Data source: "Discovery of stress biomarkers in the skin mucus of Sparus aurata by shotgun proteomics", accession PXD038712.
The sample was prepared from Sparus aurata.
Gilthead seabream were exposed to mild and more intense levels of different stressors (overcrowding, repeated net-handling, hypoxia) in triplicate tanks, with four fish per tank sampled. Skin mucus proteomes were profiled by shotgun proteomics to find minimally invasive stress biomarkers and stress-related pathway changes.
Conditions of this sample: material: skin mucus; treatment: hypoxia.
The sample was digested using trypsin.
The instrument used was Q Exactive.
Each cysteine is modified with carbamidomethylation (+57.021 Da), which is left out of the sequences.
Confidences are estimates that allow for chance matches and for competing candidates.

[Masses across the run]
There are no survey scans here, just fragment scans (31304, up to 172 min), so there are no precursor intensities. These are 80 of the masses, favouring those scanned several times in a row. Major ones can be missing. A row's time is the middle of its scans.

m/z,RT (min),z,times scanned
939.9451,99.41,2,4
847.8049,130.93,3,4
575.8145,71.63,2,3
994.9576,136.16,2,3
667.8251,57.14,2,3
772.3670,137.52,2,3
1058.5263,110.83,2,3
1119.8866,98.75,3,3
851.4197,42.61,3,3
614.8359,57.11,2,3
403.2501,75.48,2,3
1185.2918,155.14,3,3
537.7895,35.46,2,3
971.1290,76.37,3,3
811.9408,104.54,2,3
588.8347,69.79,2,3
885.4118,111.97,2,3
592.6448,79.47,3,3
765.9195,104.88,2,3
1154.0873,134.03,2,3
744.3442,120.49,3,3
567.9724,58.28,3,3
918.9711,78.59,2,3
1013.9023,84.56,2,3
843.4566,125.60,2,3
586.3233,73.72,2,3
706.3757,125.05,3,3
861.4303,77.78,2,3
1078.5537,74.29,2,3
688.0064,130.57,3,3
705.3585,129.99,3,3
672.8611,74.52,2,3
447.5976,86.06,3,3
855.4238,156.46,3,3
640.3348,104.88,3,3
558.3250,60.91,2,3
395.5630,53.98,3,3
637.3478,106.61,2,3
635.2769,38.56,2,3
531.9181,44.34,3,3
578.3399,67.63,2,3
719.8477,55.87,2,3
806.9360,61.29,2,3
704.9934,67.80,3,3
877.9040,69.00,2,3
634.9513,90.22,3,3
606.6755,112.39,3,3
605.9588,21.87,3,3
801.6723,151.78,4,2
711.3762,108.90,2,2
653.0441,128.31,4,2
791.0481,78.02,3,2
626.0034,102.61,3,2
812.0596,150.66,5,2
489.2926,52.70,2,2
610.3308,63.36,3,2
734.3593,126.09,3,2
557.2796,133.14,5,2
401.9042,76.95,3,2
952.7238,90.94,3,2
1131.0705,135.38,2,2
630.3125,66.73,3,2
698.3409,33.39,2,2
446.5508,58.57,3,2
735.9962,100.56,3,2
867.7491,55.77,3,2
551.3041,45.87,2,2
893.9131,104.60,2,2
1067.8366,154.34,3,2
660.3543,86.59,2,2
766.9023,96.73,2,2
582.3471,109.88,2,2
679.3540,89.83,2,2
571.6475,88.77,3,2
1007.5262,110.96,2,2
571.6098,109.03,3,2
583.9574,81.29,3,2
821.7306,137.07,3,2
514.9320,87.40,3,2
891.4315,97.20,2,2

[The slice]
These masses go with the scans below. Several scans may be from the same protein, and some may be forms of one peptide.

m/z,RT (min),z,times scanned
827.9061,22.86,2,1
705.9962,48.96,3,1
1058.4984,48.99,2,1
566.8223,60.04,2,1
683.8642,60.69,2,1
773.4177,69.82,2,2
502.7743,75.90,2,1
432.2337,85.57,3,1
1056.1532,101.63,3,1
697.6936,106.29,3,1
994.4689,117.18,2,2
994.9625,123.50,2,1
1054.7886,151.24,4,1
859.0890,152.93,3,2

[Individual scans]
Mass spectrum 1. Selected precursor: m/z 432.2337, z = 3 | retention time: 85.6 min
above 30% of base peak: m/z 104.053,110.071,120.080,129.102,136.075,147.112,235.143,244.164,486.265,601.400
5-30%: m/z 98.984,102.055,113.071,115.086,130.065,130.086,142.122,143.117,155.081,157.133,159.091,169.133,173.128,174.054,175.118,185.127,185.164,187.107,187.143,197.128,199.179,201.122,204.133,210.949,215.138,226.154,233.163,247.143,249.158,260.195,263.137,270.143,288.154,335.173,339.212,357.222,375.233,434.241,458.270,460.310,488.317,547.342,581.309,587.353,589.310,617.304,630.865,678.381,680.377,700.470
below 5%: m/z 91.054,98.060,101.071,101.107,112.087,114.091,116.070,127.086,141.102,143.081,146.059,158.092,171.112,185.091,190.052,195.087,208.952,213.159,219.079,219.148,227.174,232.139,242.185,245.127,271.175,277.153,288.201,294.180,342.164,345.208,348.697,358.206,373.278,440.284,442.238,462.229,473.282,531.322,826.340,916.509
Candidate peptides: {"RVTEMMSSLLK": "99%"}
Protein: Kinesin-like protein (KIF5B, A0A671WMP3)
What each peak is:
y1	147.112
y2	260.195
y3	373.278
y3++	187.143
y4	460.310
y5	547.342
y6	678.381
b3	357.222
b4	486.265
b5	617.304
y1-H2O	129.102
y1-NH3	130.086
y2-H2O	242.185
b2-NH3++	120.080
b3-H2O	339.212
a4	458.270
a5	589.310
internal-SSL-H2O	270.143
internal-SSL	288.154
Imm-K	101.107
Imm-E	102.055
Imm-M	104.053
Imm-R-NH3	112.087
Likely also present: YVLLSIR [z=2] - y1 175.118, b2 263.137, y2 288.201, y3 375.233, y4 488.317, y5 601.400, y6 700.470

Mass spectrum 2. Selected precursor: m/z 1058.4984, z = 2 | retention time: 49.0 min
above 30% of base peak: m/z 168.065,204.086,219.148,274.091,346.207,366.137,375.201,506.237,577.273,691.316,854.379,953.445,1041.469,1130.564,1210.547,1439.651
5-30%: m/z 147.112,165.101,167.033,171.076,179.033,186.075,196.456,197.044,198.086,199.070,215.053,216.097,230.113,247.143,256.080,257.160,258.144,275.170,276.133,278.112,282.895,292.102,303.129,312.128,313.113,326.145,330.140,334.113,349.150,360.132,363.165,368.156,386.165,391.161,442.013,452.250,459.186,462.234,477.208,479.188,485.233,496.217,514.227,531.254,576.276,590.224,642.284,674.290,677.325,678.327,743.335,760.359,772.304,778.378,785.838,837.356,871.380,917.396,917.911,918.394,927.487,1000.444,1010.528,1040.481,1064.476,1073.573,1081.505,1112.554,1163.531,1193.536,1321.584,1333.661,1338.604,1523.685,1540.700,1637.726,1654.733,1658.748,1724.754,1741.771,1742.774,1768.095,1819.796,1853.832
Candidate peptides: {"VFQSNTTQEQVYNACAQK": "90%"}
Protein: Kinesin-like protein (KIF5B, A0A671WMP3)
What each peak is:
y1	147.112
y2	275.170
y3	346.207
y4	506.237
y5	577.273
y6	691.316
y7	854.379
y8	953.445
y9	1081.505
y10	1210.547
y11	1338.604
y12	1439.651
y13	1540.700
y14	1654.733
y15	1741.771
b2	247.143
b3	375.201
b4	462.234
b5	576.276
b6	677.325
b10	1163.531
y2-H2O	257.160
y2-NH3	258.144
y6-NH3	674.290
y7-NH3	837.356
y9-NH3	1064.476
y11-NH3	1321.584
y13-NH3	1523.685
y14-NH3	1637.726
y15-NH3	1724.754
y17-NH3++	1000.444
b7-H2O	760.359
a2	219.148
internal-QS-H2O	198.086
internal-QS	216.097
internal-TQ	230.113
internal-FQ	276.133
internal-YN	278.112
internal-SNT	303.129
internal-QSN-H2O	312.128
internal-QSN	330.140
internal-YNA	349.150
internal-CAQ	360.132
internal-FQS	363.165
internal-QEQ-H2O	368.156
internal-QEQ	386.165
internal-FQSN	477.208
internal-QEQV	485.233
y15 isotope	1742.774

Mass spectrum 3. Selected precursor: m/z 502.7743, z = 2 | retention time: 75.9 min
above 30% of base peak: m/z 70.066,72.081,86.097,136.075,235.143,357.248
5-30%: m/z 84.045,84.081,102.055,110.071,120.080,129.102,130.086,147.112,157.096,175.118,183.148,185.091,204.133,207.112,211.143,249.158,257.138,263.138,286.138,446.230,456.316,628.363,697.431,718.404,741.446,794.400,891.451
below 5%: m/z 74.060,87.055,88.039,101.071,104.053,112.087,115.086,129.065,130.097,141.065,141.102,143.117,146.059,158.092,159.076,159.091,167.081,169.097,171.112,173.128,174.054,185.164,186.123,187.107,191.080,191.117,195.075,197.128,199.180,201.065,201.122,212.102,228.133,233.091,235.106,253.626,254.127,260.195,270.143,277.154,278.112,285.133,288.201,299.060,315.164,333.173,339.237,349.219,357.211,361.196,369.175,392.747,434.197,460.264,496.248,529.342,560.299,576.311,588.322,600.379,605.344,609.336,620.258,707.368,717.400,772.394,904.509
Candidate peptides: {"IPSFNIEGK": "99%"}
Protein: a variant or close relative of B30.2/SPRY domain-containing protein (LOC115570627, A0A671Y2X0)
What each peak is:
y1	147.112
y2	204.133
y3	333.173
y5	560.299
y6	707.368
y7	794.400
y8	891.451
y8++	446.230
b2	211.143
y1-H2O	129.102
y1-NH3	130.086
y2-H2O	186.123
y2-NH3	187.107
y3-H2O	315.164
a2	183.148
Imm-P	70.066
Imm-E-H2O	84.045
Imm-K-NH3	84.081
Imm-L/I	86.097
Imm-N	87.055
Imm-E	102.055
Imm-F	120.080
Likely also present: VYLGDVPLK [z=2] - y2 260.195, b2 263.138, y3 357.248, y4 456.316, y6 628.363, y7 741.446, y8 904.509

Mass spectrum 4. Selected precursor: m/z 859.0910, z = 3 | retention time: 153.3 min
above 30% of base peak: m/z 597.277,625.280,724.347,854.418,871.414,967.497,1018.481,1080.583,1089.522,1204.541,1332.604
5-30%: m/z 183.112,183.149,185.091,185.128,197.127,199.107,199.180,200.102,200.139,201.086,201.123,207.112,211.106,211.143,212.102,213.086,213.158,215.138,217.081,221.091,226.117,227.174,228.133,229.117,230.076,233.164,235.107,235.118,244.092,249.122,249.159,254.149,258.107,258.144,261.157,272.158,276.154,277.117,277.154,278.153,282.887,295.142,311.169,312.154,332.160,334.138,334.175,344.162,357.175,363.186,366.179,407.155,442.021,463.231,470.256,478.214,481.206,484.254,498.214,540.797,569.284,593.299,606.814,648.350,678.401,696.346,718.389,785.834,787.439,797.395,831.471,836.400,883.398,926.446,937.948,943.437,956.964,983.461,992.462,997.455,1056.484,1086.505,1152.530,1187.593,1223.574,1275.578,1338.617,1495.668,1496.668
Candidate peptides: {"GMATHVVTGILYGADAFFVFDSEK": "99%"}
Protein: B30.2/SPRY domain-containing protein (LOC115570627, A0A671Y2X0)
What each peak is:
y2	276.154
y3	363.186
y4	478.214
y5	625.280
y6	724.347
y7	871.414
y8	1018.481
y9	1089.522
y10	1204.541
y11	1275.578
y12	1332.604
y13	1495.668
b5	498.214
b6	597.277
b7	696.346
b8	797.395
b9	854.418
b10	967.497
b10++	484.254
b11	1080.583
b11++	540.797
b18++	926.446
y2-H2O	258.144
b9-H2O	836.400
a6	569.284
internal-VT-H2O	183.112
internal-IL-CO	199.180
internal-VT	201.123
internal-SE	217.081
internal-YG	221.091
internal-IL	227.174
internal-GAD	244.092
internal-LY-CO	249.159
internal-TGI-H2O	254.149
internal-ADA	258.107
internal-TGI	272.158
internal-LY	277.154
internal-FF	295.142
internal-DAF	334.138
internal-LYG	334.175
internal-AFF	366.179
internal-YGAD	407.155
internal-DAFF	481.206
y13 isotope	1496.668

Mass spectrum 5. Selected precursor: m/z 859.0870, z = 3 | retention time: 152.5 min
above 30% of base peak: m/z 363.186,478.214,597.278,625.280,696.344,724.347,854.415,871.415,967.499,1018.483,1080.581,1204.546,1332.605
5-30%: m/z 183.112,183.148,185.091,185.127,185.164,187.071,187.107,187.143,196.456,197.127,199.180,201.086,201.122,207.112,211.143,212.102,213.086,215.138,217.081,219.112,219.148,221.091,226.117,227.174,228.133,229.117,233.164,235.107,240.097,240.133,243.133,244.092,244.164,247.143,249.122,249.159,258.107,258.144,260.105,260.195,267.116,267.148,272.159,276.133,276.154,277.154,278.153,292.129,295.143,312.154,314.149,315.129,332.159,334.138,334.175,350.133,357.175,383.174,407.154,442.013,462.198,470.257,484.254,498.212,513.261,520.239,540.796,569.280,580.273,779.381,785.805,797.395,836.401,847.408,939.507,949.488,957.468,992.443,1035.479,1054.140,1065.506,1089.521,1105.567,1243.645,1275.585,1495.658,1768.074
The same precursor as scan 4. The peaks in common include scan 4's y6, y7, y8, y9, y10, y11, y12 and y13.
Candidate peptides: {"GMATHVVTGILYGADAFFVFDSEK": "99%"}
Protein: B30.2/SPRY domain-containing protein (LOC115570627, A0A671Y2X0)
What each peak is:
y2	276.154
y3	363.186
y4	478.214
y5	625.280
y6	724.347
y7	871.415
y8	1018.483
y9	1089.521
y10	1204.546
y11	1275.585
y12	1332.605
y13	1495.658
b3	260.105
b5	498.212
b6	597.278
b7	696.344
b8	797.395
b9	854.415
b10	967.499
b10++	484.254
b11	1080.581
b11++	540.796
b12	1243.645
b16++	779.381
y2-H2O	258.144
b9-H2O	836.401
b10-H2O	949.488
a6	569.280
a10	939.507
internal-VT-H2O	183.112
internal-AD	187.071
internal-IL-CO	199.180
internal-VT	201.122
internal-SE	217.081
internal-AF	219.112
internal-FV-CO	219.148
internal-YG	221.091
internal-IL	227.174
internal-GAD	244.092
internal-FV	247.143
internal-LY-CO	249.159
internal-ADA	258.107
internal-FF-CO	267.148
internal-TGI	272.159
internal-LY	277.154
internal-YGA	292.129
internal-FF	295.143
internal-GADA	315.129
internal-DAF	334.138
internal-LYG	334.175
internal-FDS	350.133
internal-YGAD	407.154

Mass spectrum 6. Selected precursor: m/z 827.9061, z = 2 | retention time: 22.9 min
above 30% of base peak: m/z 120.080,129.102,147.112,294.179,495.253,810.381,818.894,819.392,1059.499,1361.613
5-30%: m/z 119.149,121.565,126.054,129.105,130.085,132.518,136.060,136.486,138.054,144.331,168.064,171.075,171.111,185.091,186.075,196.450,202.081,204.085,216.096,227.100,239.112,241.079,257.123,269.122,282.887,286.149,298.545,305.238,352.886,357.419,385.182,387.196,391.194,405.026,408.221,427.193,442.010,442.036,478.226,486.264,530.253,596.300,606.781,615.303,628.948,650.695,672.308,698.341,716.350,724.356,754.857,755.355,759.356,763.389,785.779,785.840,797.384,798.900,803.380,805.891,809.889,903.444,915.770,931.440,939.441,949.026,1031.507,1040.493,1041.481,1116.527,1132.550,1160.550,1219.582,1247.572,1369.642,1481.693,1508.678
Candidate peptides: {"ERTVETSQQTSNFK": "99%"}
Protein: B30.2/SPRY domain-containing protein (LOC115570627, A0A671Y2X0)
What each peak is:
y1	147.112
y2	294.179
y3	408.221
y4	495.253
y5	596.300
y6	724.356
y8	939.441
y9	1040.493
y12	1369.642
b2	286.149
b3	387.196
b4	486.264
b5	615.303
b6	716.350
b7	803.380
b8	931.440
b9	1059.499
b9++	530.253
b10	1160.550
b11	1247.572
b12	1361.613
b13	1508.678
y1-H2O	129.102
y1-NH3	130.085
y3-NH3	391.194
y4-NH3	478.226
b2-NH3	269.122
b6-H2O	698.341
b9-H2O	1041.481
b12-H2O++	672.308
a8	903.444
a9	1031.507
a10	1132.550
a11	1219.582
prec-H2O++	818.894
prec-NH3++	819.392
internal-SN	202.081
internal-SQ	216.096
internal-QQ	257.123
Imm-F	120.080

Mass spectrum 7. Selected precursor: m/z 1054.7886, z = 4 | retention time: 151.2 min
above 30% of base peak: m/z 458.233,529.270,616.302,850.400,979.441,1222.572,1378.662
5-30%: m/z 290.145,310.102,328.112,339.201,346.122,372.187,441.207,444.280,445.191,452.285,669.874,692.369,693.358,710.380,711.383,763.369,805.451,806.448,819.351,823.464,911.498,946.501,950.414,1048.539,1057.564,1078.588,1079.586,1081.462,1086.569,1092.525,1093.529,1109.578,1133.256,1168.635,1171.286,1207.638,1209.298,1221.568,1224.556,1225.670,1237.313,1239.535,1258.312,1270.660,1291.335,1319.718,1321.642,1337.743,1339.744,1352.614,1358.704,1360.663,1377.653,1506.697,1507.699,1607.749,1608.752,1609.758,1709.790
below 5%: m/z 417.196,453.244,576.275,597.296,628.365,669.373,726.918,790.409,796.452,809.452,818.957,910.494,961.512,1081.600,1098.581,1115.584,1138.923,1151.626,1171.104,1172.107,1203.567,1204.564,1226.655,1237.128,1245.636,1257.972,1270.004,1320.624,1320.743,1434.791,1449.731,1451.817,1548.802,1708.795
Candidate peptides: {"[+42.0106]-SSEVM[+15.9949]NIAALGRPFTLGMLYDAHRDELIPGLTLWDQK": "55%", "[+42.0106]-SSEVMNIAALGRPFTLGM[+15.9949]LYDAHRDELIPGLTLWDQK": "5%"}
Positional isomers that this scan does not fully resolve.
Protein: B30.2/SPRY domain-containing protein (LOC115570627, A0A671Y2X0), if the peptide is right
What each peak is (first sequence):
y4	576.275
y6	790.409
y9	1057.564
y16++	946.501
y29+++	1109.578
y30+++	1133.256
y33+++	1257.972
b3	346.122
b4	445.191
b7	819.351
y3-H2O	372.187
b3-H2O	328.112
a4	417.196
y33+++ isotope	1258.312
Likely also present: ASVNPQLLSSVAGLLTTEGVEIESFSAPADR [z=3] - y2 290.145, y4 458.233, y5 529.270, b6 597.296, y6 616.302, b7 710.380, y7 763.369, b8 823.464, y8 850.400, b9 910.494, y9 979.441, y10 1092.525, y11 1221.568, b14 1337.743, y13 1377.653, y14 1506.697, y15 1607.749, y16 1708.795

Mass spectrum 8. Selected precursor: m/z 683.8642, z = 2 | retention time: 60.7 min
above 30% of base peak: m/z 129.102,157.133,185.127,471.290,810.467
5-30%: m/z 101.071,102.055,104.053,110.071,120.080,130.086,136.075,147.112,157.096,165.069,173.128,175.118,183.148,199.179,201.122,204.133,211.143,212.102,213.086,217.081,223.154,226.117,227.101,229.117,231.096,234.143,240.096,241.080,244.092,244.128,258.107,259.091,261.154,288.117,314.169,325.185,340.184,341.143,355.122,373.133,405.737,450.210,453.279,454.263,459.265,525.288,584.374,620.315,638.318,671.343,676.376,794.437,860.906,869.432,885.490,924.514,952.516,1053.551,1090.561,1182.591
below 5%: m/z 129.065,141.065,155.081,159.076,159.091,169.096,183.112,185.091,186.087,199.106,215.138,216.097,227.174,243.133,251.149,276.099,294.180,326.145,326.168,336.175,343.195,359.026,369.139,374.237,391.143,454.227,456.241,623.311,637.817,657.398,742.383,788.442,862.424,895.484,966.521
Candidate peptides: {"AIEENPEIPLNK": "99%"}
Protein: THO complex subunit 2 (THOC2, A0A671YRM5)
What each peak is:
y1	147.112
y2	261.154
y3	374.237
y4	471.290
y5	584.374
y7	810.467
y7++	405.737
y8	924.514
y9	1053.551
y10	1182.591
b2	185.127
b3	314.169
y1-H2O	129.102
y1-NH3	130.086
y2-NH3	244.128
y4-H2O	453.279
y4-NH3	454.263
a2	157.133
internal-PLN	325.185
internal-PEI	340.184
internal-ENP	341.143
internal-EEN-H2O	355.122
internal-EEN	373.133
internal-NPEI	454.227
Imm-E	102.055

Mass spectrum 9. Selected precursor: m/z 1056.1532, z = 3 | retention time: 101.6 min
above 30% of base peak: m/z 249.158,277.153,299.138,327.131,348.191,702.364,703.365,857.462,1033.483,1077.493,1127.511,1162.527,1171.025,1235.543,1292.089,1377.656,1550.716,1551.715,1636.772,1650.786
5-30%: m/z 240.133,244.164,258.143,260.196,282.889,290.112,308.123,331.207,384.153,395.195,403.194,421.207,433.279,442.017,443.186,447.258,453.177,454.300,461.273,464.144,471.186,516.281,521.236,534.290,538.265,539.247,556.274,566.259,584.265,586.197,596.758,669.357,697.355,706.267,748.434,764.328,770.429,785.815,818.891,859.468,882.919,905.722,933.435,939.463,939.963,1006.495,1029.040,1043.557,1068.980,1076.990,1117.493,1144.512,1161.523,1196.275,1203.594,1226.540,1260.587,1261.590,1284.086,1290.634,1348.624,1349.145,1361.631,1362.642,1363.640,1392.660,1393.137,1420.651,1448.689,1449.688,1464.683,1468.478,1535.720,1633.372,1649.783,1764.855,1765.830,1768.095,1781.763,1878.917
Candidate peptides: {"YYGSLLESTCDLQTSASSCSVSCRPLPK": "99%"}
Protein: Arsenite methyltransferase (zgc:153372, A0A671XKW9)
What each peak is:
y2	244.164
y4	454.300
y6	770.429
y7	857.462
y9	1043.557
y10	1203.594
y11	1290.634
y12	1377.656
y13	1448.689
y14	1535.720
y15	1636.772
y15++	818.891
y16++	882.919
y17++	939.463
y19++	1076.990
y20++	1127.511
y21++	1171.025
y22++	1235.543
y23++	1292.089
y24++	1348.624
y26++	1420.651
b2	327.131
b3	384.153
b4	471.186
b5	584.265
b6	697.355
y21-NH3++	1162.527
y22-H2O++	1226.540
b4-H2O	453.177
b5-H2O	566.259
a2	299.138
a5	556.274
a6	669.357
internal-GSL-H2O	240.133
internal-GSL	258.143
internal-YGS-H2O	290.112
internal-YGS	308.123
internal-YGSL	421.207
internal-STCD	464.144
y17++ isotope	939.963
y13 isotope	1449.688

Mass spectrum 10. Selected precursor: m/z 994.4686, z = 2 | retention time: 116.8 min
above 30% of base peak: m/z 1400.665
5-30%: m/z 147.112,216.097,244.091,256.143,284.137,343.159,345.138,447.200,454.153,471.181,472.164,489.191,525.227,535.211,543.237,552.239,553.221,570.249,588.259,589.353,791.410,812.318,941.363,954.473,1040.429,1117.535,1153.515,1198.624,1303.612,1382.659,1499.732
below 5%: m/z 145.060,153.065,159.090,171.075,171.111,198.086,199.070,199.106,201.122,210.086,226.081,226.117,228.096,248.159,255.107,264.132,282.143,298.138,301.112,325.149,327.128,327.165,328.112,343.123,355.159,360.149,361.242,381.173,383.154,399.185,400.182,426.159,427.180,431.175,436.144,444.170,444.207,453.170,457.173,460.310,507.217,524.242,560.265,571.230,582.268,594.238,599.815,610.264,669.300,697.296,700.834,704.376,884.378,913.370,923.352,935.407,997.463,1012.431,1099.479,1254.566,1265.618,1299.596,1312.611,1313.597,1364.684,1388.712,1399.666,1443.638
Candidate peptides: {"GSTNEVPWYYSDEVLTK": "99%"}
Protein: a variant or close relative of B30.2/SPRY domain-containing protein (LOC115570627, A0A671Y2X0)
What each peak is:
y1	147.112
y2	248.159
y3	361.242
y4	460.310
y5	589.353
y6	704.376
y7	791.410
y8	954.473
y9	1117.535
y10	1303.612
y11	1400.665
y11++	700.834
y12	1499.732
b2	145.060
b4	360.149
b5	489.191
b6	588.259
y11-H2O	1382.659
b3-H2O	228.096
b4-NH3	343.123
b5-H2O	471.181
b5-NH3	472.164
b6-H2O	570.249
b6-NH3	571.230
a6	560.265
internal-TN-H2O	198.086
internal-TN	216.097
internal-NE-H2O	226.081
internal-NE	244.091
internal-PW-CO	256.143
internal-PW	284.137
internal-NEV-H2O	325.149
internal-TNE-H2O	327.128
internal-NEV	343.159
internal-TNE	345.138
internal-SDEV	431.175
internal-TNEV	444.207
internal-PWY	447.200
internal-PWYY	610.264
internal-PWYYS	697.296
internal-PWYYSD	812.318
Imm-W	159.090

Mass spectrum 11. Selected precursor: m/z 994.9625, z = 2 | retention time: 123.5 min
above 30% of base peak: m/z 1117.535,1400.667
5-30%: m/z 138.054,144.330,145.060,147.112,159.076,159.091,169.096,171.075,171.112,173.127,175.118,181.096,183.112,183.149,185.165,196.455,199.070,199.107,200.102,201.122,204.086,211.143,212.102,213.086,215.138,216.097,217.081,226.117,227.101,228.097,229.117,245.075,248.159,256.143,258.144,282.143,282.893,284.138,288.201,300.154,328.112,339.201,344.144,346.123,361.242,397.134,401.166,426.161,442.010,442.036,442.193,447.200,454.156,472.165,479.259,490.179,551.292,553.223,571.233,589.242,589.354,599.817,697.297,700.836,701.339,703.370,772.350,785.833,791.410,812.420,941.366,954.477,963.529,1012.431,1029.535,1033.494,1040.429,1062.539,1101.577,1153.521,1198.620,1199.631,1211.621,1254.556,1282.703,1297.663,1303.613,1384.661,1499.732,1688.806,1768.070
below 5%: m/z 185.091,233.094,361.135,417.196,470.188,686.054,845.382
Against scan 10, this peptide measures about 0.99 Da heavier. Recurring here: that scan's y5, y7, y8, y9, y10, y11, y11++ and y12. Moved by the same mass: that scan's b4 to 361.135, b5 to 490.179, b6 to 589.242.
Candidate peptides: {"GSTN[+0.9840]EVPWYYSDEVLTK": "99%"}
Protein: a variant or close relative of B30.2/SPRY domain-containing protein (LOC115570627, A0A671Y2X0)
What each peak is:
y1	147.112
y2	248.159
y3	361.242
y5	589.354
y7	791.410
y8	954.477
y9	1117.535
y10	1303.613
y11	1400.667
y11++	700.836
y12	1499.732
b2	145.060
b4	361.135
b5	490.179
b6	589.242
b3-H2O	228.097
b5-H2O	472.165
b6-H2O	571.233
internal-TN[+0.9840]E-H2O	328.112
internal-N[+0.9840]EV	344.144
internal-TN[+0.9840]E	346.123
internal-PWY	447.200
internal-PWYYS	697.297
Imm-W	159.091
y11++ isotope	701.339

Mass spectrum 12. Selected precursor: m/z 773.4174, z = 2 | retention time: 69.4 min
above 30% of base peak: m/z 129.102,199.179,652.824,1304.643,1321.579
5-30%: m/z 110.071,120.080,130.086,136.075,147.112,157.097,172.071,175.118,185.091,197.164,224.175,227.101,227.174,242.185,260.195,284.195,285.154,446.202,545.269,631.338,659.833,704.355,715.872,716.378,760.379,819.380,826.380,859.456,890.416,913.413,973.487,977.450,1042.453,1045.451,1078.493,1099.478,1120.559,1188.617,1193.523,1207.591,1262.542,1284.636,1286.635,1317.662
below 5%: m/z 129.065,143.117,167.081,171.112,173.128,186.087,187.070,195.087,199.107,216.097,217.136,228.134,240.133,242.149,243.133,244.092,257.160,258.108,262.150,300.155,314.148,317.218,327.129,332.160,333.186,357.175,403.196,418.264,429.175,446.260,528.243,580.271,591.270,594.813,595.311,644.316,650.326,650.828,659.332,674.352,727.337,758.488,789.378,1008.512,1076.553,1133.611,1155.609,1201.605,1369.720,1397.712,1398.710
Candidate peptides: {"KIPSFNVEGQADIK": "99%"}
Protein: B30.2/SPRY domain-containing protein (LOC115570627, A0A671Y2X0)
What each peak is:
y1	147.112
y2	260.195
y4	446.260
y6	631.338
y7	760.379
y8	859.456
y9	973.487
y10	1120.559
y11	1207.591
y12	1304.643
y12++	652.824
b2	242.185
b12	1286.635
y1-H2O	129.102
y1-NH3	130.086
y12-NH3++	644.316
b2-H2O	224.175
internal-ADI	300.155
internal-PSF-H2O	314.148
internal-PSF	332.160
internal-PSFN	446.202
internal-PSFNV	545.269
Imm-F	120.080
Likely also present: ILGADTSADLEETGR [z=2] - y1 175.118, b2 227.174, b3 284.195, y3 333.186, y5 591.270, y6 704.355, y7 819.380, y8 890.416, y9 977.450, y10 1078.493, y11 1193.523, y13 1321.579

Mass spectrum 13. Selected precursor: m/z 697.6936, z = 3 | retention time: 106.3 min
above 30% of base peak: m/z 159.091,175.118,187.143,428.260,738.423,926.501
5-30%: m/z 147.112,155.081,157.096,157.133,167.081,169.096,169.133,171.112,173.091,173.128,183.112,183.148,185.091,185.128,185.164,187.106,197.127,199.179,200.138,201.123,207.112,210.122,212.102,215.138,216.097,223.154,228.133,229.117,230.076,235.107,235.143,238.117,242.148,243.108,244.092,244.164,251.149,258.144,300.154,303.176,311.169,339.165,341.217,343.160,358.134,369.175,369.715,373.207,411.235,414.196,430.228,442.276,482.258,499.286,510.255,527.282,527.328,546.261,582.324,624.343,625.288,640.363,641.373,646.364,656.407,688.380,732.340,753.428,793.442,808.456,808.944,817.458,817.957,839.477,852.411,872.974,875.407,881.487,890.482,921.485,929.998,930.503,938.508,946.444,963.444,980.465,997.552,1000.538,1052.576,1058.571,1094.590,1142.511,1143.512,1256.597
Candidate peptides: {"ALDNILNDQPASTPNVPGVR": "90%"}
Protein: Kinesin-like protein (KIF5B, A0A671WMP3)
What each peak is:
y1	175.118
y4	428.260
y5	527.328
y6	641.373
y7	738.423
y7++	369.715
y8	839.477
y9	926.501
y11	1094.590
b2	185.128
b3	300.154
b4	414.196
b5	527.282
b6	640.363
y4-NH3	411.235
y6-NH3	624.343
b5-NH3	510.255
b8-NH3	852.411
b9-NH3	980.465
a2	157.133
a5	499.286
internal-PNV	311.169
internal-NIL	341.217
internal-LDN	343.160
internal-NDQ	358.134

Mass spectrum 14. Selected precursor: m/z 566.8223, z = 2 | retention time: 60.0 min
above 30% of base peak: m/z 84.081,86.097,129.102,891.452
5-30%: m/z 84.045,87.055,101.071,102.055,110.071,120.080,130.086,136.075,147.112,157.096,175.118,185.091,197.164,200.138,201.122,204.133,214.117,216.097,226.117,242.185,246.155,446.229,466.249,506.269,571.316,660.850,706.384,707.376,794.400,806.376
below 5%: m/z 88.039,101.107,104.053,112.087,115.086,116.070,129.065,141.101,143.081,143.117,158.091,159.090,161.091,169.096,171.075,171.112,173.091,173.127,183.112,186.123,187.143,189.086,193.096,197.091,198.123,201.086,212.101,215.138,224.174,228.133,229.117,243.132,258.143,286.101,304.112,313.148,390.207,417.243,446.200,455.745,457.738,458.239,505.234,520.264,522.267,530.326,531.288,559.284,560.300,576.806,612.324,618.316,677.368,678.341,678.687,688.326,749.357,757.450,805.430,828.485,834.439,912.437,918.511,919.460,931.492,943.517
Compared with scan 3, this peptide measures about 128.10 Da heavier. The peaks in common include scan 3's y1, y2, y5, y7, y8 and y8++.
Candidate peptides: {"KIPSFNIEGK": "99%"}
Protein: a variant or close relative of B30.2/SPRY domain-containing protein (LOC115570627, A0A671Y2X0)
What each peak is:
y1	147.112
y2	204.133
y5	560.300
y7	794.400
y8	891.452
y8++	446.229
b2	242.185
y1-H2O	129.102
y1-NH3	130.086
y2-H2O	186.123
b2-H2O	224.174
a1	101.107
internal-PSFN	446.200
internal-PSFNI	559.284
internal-PSFNIE	688.326
Imm-E-H2O	84.045
Imm-K-NH3	84.081
Imm-L/I	86.097
Imm-N	87.055
Imm-E	102.055
Imm-F	120.080

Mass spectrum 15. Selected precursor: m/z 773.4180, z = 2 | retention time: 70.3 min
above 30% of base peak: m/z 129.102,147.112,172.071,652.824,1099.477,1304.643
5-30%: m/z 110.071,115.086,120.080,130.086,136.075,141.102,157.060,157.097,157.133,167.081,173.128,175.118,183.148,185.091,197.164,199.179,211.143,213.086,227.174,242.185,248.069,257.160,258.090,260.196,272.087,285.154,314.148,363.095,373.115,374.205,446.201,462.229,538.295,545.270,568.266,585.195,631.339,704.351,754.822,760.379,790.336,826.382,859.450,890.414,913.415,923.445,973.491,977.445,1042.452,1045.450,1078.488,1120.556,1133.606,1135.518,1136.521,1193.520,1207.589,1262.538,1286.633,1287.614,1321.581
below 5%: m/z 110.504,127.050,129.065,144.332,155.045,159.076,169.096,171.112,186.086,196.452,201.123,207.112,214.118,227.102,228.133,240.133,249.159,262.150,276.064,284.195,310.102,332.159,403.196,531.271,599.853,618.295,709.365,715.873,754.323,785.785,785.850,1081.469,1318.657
Same precursor as scan 12. The peaks in common include scan 12's y6, y7, y8, y9, y10, y11, y12 and y12++.
Candidate peptides: {"KIPSFNVEGQADIK": "99%"}
Protein: B30.2/SPRY domain-containing protein (LOC115570627, A0A671Y2X0)
What each peak is:
y1	147.112
y2	260.196
y6	631.339
y7	760.379
y8	859.450
y9	973.491
y10	1120.556
y11	1207.589
y12	1304.643
y12++	652.824
y13++	709.365
b2	242.185
b12	1286.633
y1-H2O	129.102
y1-NH3	130.086
y12-NH3	1287.614
internal-PSF-H2O	314.148
internal-PSF	332.159
internal-PSFN	446.201
internal-PSFNV	545.270
Imm-F	120.080
Likely also present: SCDPLYAPCDPDPAHSPVCR [z=3] - y1 175.118, b2 248.069, b3 363.095, y4 531.271, y5 618.295, y8 923.445, y10 1135.518

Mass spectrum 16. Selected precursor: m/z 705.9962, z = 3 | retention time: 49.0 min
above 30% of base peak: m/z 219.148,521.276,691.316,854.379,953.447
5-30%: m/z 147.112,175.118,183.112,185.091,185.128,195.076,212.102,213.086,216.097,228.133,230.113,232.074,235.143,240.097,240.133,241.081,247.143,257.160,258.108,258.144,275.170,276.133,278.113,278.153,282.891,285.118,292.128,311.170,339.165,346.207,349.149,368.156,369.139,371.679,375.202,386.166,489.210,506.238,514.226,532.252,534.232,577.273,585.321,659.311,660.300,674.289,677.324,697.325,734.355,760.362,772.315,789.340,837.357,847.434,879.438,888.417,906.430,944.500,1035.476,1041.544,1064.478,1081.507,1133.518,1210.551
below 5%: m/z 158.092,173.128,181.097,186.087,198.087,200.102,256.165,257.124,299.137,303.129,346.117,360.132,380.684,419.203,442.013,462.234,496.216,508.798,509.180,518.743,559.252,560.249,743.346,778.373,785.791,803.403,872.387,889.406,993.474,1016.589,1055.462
Same neutral mass as scan 2, in a different charge state and at about the same time. The peaks in common include scan 2's y3, y4, y5, y6, y7, y8, y9 and y10.
Candidate peptides: {"VFQSNTTQEQVYNACAQK": "99%"}
Protein: Kinesin-like protein (KIF5B, A0A671WMP3)
What each peak is:
y1	147.112
y2	275.170
y3	346.207
y4	506.238
y5	577.273
y6	691.316
y7	854.379
y8	953.447
y9	1081.507
y10	1210.551
b2	247.143
b3	375.202
b4	462.234
b6	677.324
b7	778.373
b8	906.430
b9	1035.476
y2-H2O	257.160
y2-NH3	258.144
y4-NH3	489.210
y5-NH3	560.249
y6-NH3	674.289
y7-NH3	837.357
y9-NH3	1064.478
b5-NH3	559.252
b6-H2O	659.311
b6-NH3	660.300
b7-H2O	760.362
b8-H2O	888.417
b8-NH3	889.406
a2	219.148
internal-NA-CO	158.092
internal-NA	186.087
internal-QS-H2O	198.087
internal-AQ	200.102
internal-TQ-H2O	212.102
internal-QS	216.097
internal-QV	228.133
internal-TQ	230.113
internal-AC	232.074
internal-QE-H2O	240.097
internal-QE	258.108
internal-FQ	276.133
internal-YN	278.113
internal-SNT-H2O	285.118
internal-SNT	303.129
internal-NAC	346.117
internal-YNA	349.149
internal-CAQ	360.132
internal-QEQ-H2O	368.156
internal-QEQ	386.166
internal-YNAC	509.180

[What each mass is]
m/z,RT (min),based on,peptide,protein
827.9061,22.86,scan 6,ERTVETSQQTSNFK,B30.2/SPRY domain-containing protein (A0A671Y2X0)
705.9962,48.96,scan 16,VFQSNTTQEQVYNACAQK,KIF5B
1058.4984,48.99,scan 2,VFQSNTTQEQVYNACAQK,KIF5B
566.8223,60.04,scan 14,KIPSFNIEGK,a variant or close relative of B30.2/SPRY domain-containing protein (A0A671Y2X0)
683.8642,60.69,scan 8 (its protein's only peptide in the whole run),AIEENPEIPLNK,THOC2 (rests on one peptide)
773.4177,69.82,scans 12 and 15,KIPSFNVEGQADIK,B30.2/SPRY domain-containing protein (A0A671Y2X0)
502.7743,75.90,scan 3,IPSFNIEGK,a variant or close relative of B30.2/SPRY domain-containing protein (A0A671Y2X0)
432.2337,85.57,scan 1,RVTEMMSSLLK,KIF5B
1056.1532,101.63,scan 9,YYGSLLESTCDLQTSASSCSVSCRPLPK,Arsenite methyltransferase (A0A671XKW9)
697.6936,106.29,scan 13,ALDNILNDQPASTPNVPGVR,KIF5B
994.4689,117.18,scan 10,GSTNEVPWYYSDEVLTK,a variant or close relative of B30.2/SPRY domain-containing protein (A0A671Y2X0)
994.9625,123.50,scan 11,GSTN[+0.9840]EVPWYYSDEVLTK,a variant or close relative of B30.2/SPRY domain-containing protein (A0A671Y2X0)
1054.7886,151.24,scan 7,[+42.0106]-SSEVM[+15.9949]NIAALGRPFTLGMLYDAHRDELIPGLTLWDQK (uncertain),"B30.2/SPRY domain-containing protein (A0A671Y2X0), if the peptide is right"
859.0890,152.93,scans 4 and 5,GMATHVVTGILYGADAFFVFDSEK,B30.2/SPRY domain-containing protein (A0A671Y2X0)

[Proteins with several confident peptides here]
- Scans 1, 2, 13 and 16: 3 peptides of Kinesin-like protein (KIF5B, A0A671WMP3). These scans cover residues 51-68, 391-410 and 548-558 of its 963 residues.
- Scans 3, 4, 5, 6, 10, 11, 12, 14 and 15: 6 peptides of B30.2/SPRY domain-containing protein (LOC115570627, A0A671Y2X0) or of its close relatives. Scan 7 may belong here too.